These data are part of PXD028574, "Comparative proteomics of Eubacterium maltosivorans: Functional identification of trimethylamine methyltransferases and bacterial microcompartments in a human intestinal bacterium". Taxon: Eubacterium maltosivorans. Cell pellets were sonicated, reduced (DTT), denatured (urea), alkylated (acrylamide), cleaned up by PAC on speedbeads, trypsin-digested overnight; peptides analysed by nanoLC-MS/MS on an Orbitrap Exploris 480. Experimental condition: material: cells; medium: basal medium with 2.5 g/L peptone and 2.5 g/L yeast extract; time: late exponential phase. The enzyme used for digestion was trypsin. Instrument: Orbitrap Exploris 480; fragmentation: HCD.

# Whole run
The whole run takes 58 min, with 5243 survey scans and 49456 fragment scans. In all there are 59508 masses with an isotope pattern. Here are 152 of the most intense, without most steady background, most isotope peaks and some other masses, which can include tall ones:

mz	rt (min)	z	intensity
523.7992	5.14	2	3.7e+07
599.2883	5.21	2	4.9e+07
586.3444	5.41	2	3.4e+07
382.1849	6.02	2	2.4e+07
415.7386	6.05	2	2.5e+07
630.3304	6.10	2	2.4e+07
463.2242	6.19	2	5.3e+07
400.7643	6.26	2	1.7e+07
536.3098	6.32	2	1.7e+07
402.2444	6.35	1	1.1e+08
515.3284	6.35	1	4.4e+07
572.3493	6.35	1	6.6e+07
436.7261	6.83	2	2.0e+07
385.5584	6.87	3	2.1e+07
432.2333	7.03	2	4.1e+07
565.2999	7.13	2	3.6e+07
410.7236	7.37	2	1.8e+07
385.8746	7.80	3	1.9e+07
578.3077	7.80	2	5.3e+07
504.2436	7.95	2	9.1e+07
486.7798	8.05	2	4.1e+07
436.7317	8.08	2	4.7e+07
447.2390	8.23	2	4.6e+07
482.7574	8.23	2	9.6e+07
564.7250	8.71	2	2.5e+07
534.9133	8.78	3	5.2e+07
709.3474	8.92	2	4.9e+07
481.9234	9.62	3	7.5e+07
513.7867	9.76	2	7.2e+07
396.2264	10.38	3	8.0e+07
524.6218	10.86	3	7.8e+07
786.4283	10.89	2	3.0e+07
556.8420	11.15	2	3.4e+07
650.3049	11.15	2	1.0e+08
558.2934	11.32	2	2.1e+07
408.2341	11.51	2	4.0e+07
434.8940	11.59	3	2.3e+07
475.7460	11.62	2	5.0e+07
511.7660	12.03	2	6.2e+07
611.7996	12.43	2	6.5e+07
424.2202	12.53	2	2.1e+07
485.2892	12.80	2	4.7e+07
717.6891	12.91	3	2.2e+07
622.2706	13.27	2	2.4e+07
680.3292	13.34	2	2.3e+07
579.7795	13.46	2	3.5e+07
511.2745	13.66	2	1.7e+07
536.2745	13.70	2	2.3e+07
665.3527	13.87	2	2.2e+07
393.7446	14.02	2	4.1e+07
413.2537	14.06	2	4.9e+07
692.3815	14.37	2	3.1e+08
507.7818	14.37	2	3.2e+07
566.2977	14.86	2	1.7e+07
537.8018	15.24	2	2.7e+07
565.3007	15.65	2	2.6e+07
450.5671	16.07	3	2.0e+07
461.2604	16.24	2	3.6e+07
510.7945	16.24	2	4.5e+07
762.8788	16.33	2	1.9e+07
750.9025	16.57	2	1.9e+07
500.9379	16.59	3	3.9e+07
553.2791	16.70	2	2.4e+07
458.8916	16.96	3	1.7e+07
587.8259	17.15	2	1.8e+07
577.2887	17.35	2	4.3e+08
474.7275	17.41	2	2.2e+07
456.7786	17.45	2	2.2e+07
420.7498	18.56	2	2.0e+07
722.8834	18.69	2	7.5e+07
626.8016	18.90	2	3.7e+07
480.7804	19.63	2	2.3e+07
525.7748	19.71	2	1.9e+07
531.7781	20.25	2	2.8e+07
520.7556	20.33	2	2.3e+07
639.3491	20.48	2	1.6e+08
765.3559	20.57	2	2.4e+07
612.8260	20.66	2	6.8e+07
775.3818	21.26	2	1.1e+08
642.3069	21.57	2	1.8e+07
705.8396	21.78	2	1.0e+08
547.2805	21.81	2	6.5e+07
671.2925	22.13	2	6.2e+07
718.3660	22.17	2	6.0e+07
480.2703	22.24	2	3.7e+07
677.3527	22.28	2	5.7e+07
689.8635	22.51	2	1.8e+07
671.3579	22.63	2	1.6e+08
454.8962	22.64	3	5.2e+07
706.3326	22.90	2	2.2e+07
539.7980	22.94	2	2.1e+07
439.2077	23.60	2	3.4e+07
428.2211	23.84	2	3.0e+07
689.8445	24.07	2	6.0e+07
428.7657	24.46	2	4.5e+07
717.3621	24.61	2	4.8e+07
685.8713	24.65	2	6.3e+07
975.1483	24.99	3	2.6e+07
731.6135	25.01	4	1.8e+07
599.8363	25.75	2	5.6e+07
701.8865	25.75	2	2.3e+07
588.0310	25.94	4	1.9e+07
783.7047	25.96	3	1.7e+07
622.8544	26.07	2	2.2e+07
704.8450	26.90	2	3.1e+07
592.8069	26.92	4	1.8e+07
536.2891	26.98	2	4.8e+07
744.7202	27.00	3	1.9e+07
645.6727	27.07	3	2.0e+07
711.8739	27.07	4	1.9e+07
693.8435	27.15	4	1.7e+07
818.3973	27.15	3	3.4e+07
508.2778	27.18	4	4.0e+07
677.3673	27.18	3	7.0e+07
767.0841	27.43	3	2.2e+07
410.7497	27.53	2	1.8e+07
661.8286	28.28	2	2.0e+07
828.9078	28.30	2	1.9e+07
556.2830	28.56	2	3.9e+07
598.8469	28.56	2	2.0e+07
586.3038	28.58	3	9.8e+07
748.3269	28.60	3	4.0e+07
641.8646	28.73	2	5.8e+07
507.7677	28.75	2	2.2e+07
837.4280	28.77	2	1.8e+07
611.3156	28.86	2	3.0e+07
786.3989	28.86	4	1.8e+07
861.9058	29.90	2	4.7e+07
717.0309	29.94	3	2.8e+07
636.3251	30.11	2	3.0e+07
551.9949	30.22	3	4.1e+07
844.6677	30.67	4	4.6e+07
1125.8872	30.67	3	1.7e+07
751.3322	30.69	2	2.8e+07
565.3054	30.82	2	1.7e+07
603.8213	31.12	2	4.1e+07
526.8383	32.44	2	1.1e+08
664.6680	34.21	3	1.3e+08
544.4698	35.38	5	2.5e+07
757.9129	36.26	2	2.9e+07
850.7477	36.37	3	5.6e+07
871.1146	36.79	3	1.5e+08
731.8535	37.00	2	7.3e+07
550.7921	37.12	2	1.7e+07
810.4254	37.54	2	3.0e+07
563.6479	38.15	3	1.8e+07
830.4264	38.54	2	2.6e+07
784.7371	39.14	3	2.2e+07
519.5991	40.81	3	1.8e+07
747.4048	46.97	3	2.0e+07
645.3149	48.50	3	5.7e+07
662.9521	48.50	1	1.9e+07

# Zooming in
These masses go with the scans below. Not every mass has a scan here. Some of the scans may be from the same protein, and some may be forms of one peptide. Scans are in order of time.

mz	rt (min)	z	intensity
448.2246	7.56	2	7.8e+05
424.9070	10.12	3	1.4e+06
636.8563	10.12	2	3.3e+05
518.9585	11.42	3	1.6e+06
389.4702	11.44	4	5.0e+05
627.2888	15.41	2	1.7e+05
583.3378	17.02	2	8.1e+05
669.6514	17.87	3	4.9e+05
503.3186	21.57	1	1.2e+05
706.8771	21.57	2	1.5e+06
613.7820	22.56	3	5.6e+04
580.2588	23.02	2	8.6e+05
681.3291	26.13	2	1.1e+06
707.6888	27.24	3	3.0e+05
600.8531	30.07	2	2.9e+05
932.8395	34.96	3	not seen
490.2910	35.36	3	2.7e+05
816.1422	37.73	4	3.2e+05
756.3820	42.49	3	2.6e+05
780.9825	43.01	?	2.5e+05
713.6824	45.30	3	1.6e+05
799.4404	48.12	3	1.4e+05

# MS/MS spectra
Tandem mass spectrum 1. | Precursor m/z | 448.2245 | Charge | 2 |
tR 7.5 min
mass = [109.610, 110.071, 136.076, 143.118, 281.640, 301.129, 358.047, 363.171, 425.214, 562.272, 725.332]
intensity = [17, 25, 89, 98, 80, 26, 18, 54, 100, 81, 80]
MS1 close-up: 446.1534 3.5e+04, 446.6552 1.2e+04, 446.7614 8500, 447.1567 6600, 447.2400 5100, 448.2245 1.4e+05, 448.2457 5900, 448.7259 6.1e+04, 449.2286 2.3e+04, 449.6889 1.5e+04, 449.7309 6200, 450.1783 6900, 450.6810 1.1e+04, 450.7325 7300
Identified fragments:
y3 +YSR	425.214
y4 +H	562.272
y4^2+	281.640
y5 +Y	725.332
y5^2+	363.171
a2	143.118
int YH	301.129
imm H	110.071
imm Y	136.076
Matches:
#1 GIYHYSR [98%]
Source protein: DUF2088 domain-containing protein (CPZ25_002755, A0A4P9C4G8)

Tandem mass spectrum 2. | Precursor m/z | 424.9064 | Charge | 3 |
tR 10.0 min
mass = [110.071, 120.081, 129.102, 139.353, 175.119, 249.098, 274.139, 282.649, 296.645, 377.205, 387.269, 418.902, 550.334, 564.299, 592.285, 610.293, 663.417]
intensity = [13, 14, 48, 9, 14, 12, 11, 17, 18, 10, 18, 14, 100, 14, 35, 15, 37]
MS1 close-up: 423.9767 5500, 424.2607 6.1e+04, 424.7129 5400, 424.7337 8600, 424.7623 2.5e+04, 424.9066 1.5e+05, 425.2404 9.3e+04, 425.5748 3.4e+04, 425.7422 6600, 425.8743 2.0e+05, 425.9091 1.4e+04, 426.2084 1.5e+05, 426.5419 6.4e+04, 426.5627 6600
Identified fragments:
y1 +R	175.119
y3 +VL	387.269
y4 +Y	550.334
y5 +I	663.417
b5	610.293
b5-H2O	592.285
b5-H2O^2+	296.645
precursor-H2O^3+	418.902
imm H	110.071
Matches:
#1 EKTNHIYVLR [90%]
Source protein: Elongation factor G (fusA, A0A4P9CBN8)

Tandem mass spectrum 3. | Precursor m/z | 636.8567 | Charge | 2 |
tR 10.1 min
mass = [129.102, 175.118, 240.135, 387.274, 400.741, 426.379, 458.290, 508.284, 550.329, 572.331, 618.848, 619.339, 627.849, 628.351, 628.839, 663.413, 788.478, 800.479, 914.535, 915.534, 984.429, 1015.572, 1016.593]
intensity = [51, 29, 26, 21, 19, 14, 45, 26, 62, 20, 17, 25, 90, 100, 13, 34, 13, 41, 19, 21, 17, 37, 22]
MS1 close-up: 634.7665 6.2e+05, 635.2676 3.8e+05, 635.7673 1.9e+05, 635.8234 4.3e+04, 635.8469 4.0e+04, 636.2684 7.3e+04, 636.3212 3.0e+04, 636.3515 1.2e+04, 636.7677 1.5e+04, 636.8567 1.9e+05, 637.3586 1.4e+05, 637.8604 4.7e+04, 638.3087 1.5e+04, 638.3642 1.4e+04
The same neutral mass as scan 2, in a different charge state and at about the same time. The peaks in common include that scan's y1, y3, y4 and y5.
Identified fragments:
y1 +R	175.118
y3 +VL	387.274
y4 +Y	550.329
y5 +I	663.413
y6 +H	800.479
y6^2+	400.741
y7 +N	914.535
y8 +T	1015.572
y8^2+	508.284
y9^2+ +K	572.331
b2-H2O	240.135
precursor-H2O^2+	627.849
precursor-NH3^2+	628.351
y7 isotope	915.534
Matches:
#1 EKTNHIYVLR [99%]
Source protein: Elongation factor G (fusA, A0A4P9CBN8)

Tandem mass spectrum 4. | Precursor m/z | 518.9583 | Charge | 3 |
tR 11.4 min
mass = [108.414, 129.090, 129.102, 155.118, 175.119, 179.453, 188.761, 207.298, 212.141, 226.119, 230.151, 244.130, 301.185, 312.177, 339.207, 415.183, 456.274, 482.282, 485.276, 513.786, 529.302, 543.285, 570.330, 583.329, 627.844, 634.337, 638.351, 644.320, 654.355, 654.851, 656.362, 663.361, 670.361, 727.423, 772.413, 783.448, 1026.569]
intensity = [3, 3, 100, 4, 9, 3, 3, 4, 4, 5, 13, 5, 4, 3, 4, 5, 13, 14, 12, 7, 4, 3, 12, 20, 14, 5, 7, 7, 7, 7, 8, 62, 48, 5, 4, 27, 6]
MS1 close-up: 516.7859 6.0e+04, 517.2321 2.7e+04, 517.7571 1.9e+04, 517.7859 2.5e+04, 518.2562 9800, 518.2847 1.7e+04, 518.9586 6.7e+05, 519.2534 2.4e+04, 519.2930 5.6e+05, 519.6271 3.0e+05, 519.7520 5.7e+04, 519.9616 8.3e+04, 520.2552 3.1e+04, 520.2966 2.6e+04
Identified fragments:
y1 +R	175.119
y2 +H	312.177
y4 +GL	482.282
y5 +T	583.329
y6 +S	670.361
y7 +L	783.448
y8^2+ +K	456.274
y9 +D	1026.569
y9^2+	513.786
y10^2+ +I	570.330
y11^2+ +D	627.844
y12^2+ +A	663.361
y13^3+ +K	485.276
b2 +TK	230.151
b3 +A	301.185
b5 +DI	529.302
b6 +D	644.320
b7 +K	772.413
y12-H2O^2+	654.355
y12-NH3^2+	654.851
b2-H2O	212.141
int DK	244.130
int ADID	415.183
Matches:
#1 TKADIDKLSTGLHR [99%]
Source protein: Elongation factor G (fusA, A0A4P9CBN8)

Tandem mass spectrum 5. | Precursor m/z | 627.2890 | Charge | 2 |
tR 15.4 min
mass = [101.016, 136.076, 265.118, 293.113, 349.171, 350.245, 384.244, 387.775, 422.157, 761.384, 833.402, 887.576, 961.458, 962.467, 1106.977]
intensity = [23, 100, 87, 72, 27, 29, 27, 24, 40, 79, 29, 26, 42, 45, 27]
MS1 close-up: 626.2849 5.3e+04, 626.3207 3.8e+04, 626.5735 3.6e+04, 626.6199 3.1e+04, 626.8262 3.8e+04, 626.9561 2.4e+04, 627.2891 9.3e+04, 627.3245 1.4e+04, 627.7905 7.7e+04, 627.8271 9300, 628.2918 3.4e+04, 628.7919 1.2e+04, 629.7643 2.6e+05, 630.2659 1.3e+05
Identified fragments:
y3 +SDK	349.171
y7	761.384
y9 +EA	961.458
b2 +YE	293.113
b3 +E	422.157
a2	265.118
imm Y	136.076
y9 isotope	962.467
Matches:
#1 YEEAPAMISDK [90%]
Source protein: Elongation factor G (fusA, A0A4P9CBN8)

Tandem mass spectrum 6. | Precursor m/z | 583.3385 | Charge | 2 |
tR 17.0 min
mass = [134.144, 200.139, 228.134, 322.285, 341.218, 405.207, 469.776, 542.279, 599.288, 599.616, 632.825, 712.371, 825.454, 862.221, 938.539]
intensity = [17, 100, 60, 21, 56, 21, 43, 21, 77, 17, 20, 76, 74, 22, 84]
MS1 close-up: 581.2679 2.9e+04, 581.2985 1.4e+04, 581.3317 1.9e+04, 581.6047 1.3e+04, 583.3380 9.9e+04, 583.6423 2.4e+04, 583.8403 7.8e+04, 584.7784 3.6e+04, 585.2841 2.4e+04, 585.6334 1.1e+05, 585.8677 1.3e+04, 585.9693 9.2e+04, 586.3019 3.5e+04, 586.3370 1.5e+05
Identified fragments:
y5	405.207
y7 +GH	599.288
y8 +L	712.371
y9 +L	825.454
y10 +L	938.539
y10^2+	469.776
b2 +NI	228.134
b3 +L	341.218
a2	200.139
Matches:
#1 NILLLGHGGSGK [99%]
Source protein: Elongation factor G (fusA, A0A4P9CBN8)

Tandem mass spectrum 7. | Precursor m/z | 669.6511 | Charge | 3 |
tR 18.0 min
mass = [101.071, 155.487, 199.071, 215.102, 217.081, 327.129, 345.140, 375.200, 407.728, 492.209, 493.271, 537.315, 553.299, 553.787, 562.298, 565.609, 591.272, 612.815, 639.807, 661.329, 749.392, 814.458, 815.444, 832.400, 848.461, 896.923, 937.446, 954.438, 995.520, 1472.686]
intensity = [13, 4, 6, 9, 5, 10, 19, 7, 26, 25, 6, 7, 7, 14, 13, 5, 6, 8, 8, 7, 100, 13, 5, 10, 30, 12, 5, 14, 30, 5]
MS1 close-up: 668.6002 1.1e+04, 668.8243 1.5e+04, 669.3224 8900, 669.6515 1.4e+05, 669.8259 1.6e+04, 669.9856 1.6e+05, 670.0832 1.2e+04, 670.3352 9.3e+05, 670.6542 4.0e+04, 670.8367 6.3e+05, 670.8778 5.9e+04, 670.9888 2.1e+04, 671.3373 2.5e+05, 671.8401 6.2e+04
Identified fragments:
y6	814.458
y6^2+	407.728
y10^2+	639.807
y14^2+	832.400
y15^2+ +E	896.923
y16^2+ +D	954.438
b2 +VD	215.102
Matches:
#1 VDEGNTLSDFDPEEKRR [90%]
Source protein: Elongation factor G (fusA, A0A4P9CBN8)
Further peaks fit a co-eluting peptide: DTQFVPDRFSK/2 at m/z 670.34, with b2 217.081, b3 345.140, b4 492.209, y4 537.315, b5 591.272, y6 749.392, y7 848.461, y8 995.520

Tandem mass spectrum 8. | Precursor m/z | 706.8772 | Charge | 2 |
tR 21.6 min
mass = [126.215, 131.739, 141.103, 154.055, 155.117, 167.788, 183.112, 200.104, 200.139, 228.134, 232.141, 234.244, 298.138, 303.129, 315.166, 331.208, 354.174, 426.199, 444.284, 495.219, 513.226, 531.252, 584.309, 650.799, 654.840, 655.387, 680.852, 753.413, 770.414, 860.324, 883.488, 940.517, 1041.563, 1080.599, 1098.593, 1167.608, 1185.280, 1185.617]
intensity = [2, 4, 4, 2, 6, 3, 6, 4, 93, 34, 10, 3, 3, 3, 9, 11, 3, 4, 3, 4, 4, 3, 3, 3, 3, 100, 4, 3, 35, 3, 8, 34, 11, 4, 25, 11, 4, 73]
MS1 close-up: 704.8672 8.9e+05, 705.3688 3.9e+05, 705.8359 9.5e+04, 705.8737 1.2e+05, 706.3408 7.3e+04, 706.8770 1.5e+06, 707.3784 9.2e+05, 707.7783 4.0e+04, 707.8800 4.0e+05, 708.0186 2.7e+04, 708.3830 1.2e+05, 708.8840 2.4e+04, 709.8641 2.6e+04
Identified fragments:
y2 +GR	232.141
y3 +V	331.208
y6 +PNI	655.387
y7 +D	770.414
y8 +I	883.488
y9 +G	940.517
y10 +T	1041.563
y11 +G	1098.593
y12 +S	1185.617
b2 +NI	228.134
b3 +S	315.166
y12-H2O	1167.608
y12-H2O^2+	584.309
b3-NH3	298.138
b4-H2O	354.174
b6-NH3	513.226
a2	200.139
int SGTG	303.129
Matches:
#1 NISGTGIDPNIVGR [99%]
Source protein: DUF2088 domain-containing protein (CPZ25_002755, A0A4P9C4G8)

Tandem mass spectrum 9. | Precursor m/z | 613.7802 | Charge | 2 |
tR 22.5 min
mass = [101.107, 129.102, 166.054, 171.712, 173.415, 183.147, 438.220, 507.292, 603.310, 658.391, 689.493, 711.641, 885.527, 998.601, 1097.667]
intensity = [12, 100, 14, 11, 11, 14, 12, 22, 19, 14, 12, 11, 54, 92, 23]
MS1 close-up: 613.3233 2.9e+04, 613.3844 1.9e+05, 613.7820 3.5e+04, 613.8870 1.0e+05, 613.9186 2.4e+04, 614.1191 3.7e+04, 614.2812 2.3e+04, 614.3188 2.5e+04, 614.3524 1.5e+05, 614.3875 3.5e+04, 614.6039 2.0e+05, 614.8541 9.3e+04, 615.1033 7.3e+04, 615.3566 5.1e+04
Identified fragments: none made
Matches: unidentified

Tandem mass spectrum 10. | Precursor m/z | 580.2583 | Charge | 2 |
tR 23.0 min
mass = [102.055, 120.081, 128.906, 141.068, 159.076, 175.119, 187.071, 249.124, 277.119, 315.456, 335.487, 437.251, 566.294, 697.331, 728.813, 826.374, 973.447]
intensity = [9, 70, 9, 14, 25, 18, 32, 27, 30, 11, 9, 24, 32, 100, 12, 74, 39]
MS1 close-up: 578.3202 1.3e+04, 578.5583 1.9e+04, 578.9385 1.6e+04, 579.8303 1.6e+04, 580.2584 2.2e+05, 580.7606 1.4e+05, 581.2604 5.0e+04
Identified fragments:
y1 +R	175.119
y3 +YV	437.251
y4 +E	566.294
y5 +M	697.331
y6 +E	826.374
y7 +F	973.447
b2 +GE	187.071
a2	159.076
int EF-CO	249.124
int EF	277.119
imm E	102.055
imm F	120.081
Matches:
#1 GEFEMEYVR [99%]
Source protein: Elongation factor G (fusA, A0A4P9CBN8)

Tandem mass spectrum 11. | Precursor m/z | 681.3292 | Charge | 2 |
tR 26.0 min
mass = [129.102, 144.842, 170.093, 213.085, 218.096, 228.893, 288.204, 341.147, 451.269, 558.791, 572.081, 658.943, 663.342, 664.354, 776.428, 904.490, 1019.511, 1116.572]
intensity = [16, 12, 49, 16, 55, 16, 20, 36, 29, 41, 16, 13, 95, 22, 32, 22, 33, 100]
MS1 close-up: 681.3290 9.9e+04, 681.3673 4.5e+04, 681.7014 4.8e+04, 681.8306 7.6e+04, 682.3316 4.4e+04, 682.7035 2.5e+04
Identified fragments:
y3 +IYR	451.269
y5 +PD	663.342
y6 +L	776.428
y7 +Q	904.490
y8 +D	1019.511
y9 +P	1116.572
y9^2+	558.791
a2	218.096
int PD	213.085
int PDQ	341.147
Matches:
#1 NMPDQLPDIYR [99%]
Source protein: DUF2088 domain-containing protein (CPZ25_002755, A0A4P9C4G8)

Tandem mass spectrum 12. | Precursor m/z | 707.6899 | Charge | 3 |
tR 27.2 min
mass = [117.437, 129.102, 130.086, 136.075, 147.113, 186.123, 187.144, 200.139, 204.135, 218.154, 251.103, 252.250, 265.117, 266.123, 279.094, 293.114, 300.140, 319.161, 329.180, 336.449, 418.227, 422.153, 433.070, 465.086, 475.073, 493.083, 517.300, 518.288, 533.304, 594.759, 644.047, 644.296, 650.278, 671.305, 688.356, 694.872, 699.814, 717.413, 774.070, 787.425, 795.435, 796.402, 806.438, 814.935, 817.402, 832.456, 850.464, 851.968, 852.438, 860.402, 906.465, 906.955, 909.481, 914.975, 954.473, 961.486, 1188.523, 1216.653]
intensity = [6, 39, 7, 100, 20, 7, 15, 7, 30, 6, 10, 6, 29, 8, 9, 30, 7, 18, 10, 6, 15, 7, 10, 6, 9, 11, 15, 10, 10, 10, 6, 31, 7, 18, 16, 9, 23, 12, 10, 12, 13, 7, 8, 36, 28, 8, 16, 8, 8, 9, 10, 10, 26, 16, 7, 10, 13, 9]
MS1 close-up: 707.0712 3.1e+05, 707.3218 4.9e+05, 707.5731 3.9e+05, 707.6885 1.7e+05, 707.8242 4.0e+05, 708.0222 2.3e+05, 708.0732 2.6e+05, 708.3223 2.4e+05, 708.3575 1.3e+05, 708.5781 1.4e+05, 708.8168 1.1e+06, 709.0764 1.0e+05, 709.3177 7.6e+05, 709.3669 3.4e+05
Relative to scan 5, this peptide measures about 867.48 Da heavier. Recurring here: that scan's b2 and b3. Shifted by that mass: that scan's y3 to 1216.653 (y12 here).
Identified fragments:
y1 +K	147.113
y2 +A	218.154
y7	688.356
y8 +V	787.425
y12	1216.653
y16^2+	814.935
y17^2+ +A	850.464
y18^2+ +E	914.975
b2 +YE	293.114
b3 +E	422.153
b15^2+	817.402
y1-H2O	129.102
y1-NH3	130.086
y2-H2O	200.139
y16-NH3^2+	806.438
y18-NH3^2+	906.465
a2	265.117
imm Y	136.075
Matches:
#1 YEEAPAMISDKVVAEAQAAK [90%]
Source protein: Elongation factor G (fusA, A0A4P9CBN8)

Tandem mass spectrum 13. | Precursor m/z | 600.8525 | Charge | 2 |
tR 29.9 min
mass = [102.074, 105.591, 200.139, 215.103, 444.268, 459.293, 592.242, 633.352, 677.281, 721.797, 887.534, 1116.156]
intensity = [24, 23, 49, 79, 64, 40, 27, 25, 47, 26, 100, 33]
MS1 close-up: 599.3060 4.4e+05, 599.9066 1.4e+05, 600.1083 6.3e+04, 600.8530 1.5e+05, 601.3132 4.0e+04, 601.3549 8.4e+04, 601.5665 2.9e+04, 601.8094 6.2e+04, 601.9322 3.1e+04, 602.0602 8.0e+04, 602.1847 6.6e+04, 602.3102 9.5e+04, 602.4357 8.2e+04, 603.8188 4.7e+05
Identified fragments:
y4	459.293
y8	887.534
y8^2+	444.268
b2 +VD	215.103
Matches:
#1 VDVPAFIVVNK [90%]
Source protein: Elongation factor G (fusA, A0A4P9CBN8)

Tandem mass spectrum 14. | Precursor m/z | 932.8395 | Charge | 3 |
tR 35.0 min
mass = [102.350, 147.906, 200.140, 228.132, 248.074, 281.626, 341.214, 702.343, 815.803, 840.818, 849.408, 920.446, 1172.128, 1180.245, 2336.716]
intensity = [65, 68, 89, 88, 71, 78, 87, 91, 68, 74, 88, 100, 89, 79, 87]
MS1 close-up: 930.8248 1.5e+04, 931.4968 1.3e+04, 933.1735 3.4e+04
Identified fragments:
y7	702.343
y8 +F	849.408
y9 +A	920.446
b2 +NI	228.132
b3 +L	341.214
a2	200.140
Matches:
#1 NILLLGHGGSGKTTLTEALAFNGGAIDR [60%]
#2 anything else [40%]
Source protein: Elongation factor G (fusA, A0A4P9CBN8), if the peptide is right

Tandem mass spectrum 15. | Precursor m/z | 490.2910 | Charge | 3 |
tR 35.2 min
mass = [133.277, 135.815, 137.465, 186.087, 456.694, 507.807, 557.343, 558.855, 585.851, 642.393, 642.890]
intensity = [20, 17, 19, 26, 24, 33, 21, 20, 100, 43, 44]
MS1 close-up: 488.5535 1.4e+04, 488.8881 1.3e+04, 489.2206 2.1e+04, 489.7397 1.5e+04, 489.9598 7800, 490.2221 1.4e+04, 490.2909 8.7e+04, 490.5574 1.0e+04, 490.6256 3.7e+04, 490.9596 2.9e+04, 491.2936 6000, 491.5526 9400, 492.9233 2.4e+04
Identified fragments:
y9^2+	507.807
y10^2+ +V	557.343
y11^2+ +G	585.851
y12^2+ +I	642.393
b2 +NA	186.087
y12^2+ isotope	642.890
Matches:
#1 NAIGVGIADLITRR [90%]
Source protein: DUF2088 domain-containing protein (CPZ25_002755, A0A4P9C4G8)

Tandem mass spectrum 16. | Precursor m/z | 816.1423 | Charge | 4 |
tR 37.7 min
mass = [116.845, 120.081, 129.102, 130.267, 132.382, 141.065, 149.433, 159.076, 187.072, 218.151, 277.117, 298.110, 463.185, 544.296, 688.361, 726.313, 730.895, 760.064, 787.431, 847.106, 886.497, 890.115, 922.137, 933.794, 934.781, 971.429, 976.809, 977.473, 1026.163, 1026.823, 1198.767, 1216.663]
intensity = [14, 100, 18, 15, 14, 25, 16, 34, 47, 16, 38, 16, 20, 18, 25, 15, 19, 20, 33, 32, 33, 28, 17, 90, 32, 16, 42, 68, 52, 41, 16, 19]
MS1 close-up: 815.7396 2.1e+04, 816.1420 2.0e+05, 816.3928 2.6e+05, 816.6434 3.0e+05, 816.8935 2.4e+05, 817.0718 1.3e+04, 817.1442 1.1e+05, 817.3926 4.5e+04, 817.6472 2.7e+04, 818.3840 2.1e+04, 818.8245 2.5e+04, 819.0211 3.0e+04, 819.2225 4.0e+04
Relative to scan 12, this peptide measures about 1140.49 Da heavier. Shared peaks include that scan's y2, y7, y8 and y12.
Identified fragments:
y2 +AK	218.151
y7	688.361
y8 +V	787.431
y9 +V	886.497
y12 +SDK	1216.663
y14^2+ +MI	730.895
y23^3+	847.106
y24^3+ +E	890.115
y25^3+ +M	933.794
y26^3+ +E	976.809
b2 +GE	187.072
b4 +FE	463.185
y1-H2O	129.102
a2	159.076
int EF	277.117
imm F	120.081
Matches:
#1 GEFEMEYVRYEEAPAMISDKVVAEAQAAK [90%]
Source protein: Elongation factor G (fusA, A0A4P9CBN8)

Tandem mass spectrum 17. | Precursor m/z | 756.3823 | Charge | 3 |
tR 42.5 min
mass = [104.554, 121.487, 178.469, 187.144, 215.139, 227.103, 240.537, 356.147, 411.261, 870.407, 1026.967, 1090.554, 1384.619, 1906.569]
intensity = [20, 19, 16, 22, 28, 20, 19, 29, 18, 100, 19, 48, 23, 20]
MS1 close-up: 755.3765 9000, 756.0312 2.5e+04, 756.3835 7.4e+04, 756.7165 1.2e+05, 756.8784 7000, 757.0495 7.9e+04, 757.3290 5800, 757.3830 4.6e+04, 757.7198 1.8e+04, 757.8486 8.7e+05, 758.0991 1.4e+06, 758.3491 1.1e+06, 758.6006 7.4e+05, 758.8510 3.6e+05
Identified fragments:
y10	1090.554
y15^2+	870.407
b2 +LT	215.139
b4-H2O	411.261
a2	187.144
int PE	227.103
int PEE	356.147
Matches:
#1 LTITVPEEYMGDIMGDLNKK [60%]
#2 anything else [40%]
Source protein: Elongation factor G (fusA, A0A4P9CBN8), if the peptide is right

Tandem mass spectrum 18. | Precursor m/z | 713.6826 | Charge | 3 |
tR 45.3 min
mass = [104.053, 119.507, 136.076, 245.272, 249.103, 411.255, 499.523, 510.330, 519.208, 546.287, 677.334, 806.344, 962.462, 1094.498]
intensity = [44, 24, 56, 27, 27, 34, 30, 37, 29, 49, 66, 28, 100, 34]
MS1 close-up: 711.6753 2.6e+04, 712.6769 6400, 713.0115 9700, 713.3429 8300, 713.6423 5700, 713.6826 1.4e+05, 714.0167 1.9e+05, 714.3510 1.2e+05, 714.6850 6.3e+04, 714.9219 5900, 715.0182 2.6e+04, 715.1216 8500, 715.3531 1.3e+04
Identified fragments:
y5	546.287
y6 +M	677.334
y9 +GDI	962.462
y14^2+	806.344
b4-H2O	411.255
b5-H2O	510.330
int PEEY	519.208
imm M	104.053
imm Y	136.076
Matches:
#1 LTITVPEEYMGDIMGDLNK [60%]
#2 anything else [40%]
Source protein: Elongation factor G (fusA, A0A4P9CBN8), if the peptide is right

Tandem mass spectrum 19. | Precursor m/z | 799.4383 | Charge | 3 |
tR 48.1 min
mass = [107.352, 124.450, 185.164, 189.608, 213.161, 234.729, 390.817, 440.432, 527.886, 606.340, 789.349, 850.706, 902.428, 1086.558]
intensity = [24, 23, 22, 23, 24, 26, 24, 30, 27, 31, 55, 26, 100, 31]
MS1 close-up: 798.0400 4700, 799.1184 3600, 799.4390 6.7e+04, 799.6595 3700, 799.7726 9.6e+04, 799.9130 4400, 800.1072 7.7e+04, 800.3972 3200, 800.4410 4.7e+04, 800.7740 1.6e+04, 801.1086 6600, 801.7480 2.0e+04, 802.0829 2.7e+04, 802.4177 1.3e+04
Identified fragments:
y6	789.349
y7 +L	902.428
y9 +AI	1086.558
b2 +VI	213.161
b11^2+	606.340
a2	185.164
Matches:
#1 VILDKMPILMGVAILENQQDR [90%]
Source protein: DUF2088 domain-containing protein (CPZ25_002755, A0A4P9C4G8)

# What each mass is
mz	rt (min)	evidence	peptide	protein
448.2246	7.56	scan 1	GIYHYSR	DUF2088 domain-containing protein (A0A4P9C4G8)
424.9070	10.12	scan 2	EKTNHIYVLR	fusA
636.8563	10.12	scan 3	EKTNHIYVLR	fusA
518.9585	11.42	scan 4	TKADIDKLSTGLHR	fusA
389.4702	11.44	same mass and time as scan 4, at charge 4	TKADIDKLSTGLHR	fusA
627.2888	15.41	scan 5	YEEAPAMISDK	fusA
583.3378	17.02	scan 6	NILLLGHGGSGK	fusA
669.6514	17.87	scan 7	VDEGNTLSDFDPEEKRR	fusA
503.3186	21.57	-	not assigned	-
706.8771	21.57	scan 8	NISGTGIDPNIVGR	DUF2088 domain-containing protein (A0A4P9C4G8)
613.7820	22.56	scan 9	not assigned	-
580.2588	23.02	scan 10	GEFEMEYVR	fusA
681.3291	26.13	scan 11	NMPDQLPDIYR	DUF2088 domain-containing protein (A0A4P9C4G8)
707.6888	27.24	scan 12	YEEAPAMISDKVVAEAQAAK	fusA
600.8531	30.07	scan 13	VDVPAFIVVNK	fusA
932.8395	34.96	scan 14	NILLLGHGGSGKTTLTEALAFNGGAIDR (uncertain)	fusA, if the peptide is right
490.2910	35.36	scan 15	NAIGVGIADLITRR	DUF2088 domain-containing protein (A0A4P9C4G8)
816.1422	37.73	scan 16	GEFEMEYVRYEEAPAMISDKVVAEAQAAK	fusA
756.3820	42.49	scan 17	LTITVPEEYMGDIMGDLNKK (uncertain)	fusA, if the peptide is right
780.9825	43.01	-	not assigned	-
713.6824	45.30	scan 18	LTITVPEEYMGDIMGDLNK (uncertain)	fusA, if the peptide is right
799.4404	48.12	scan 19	VILDKMPILMGVAILENQQDR	DUF2088 domain-containing protein (A0A4P9C4G8)

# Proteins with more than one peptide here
- Scans 1, 8, 11, 15 and 19: 5 peptides of DUF2088 domain-containing protein (CPZ25_002755, A0A4P9C4G8). These scans cover residues 22-28, 164-184, 230-243, 248-258 and 271-284 of its 384 residues.
- Scans 2, 3, 4, 5, 6, 7, 10, 12, 13 and 16: 9 peptides of Elongation factor G (fusA, A0A4P9CBN8). These scans cover residues 11-22, 42-58, 125-135, 345-354, 411-424 and 663-691 of its 694 residues. Scans 14, 17 and 18 may belong here too.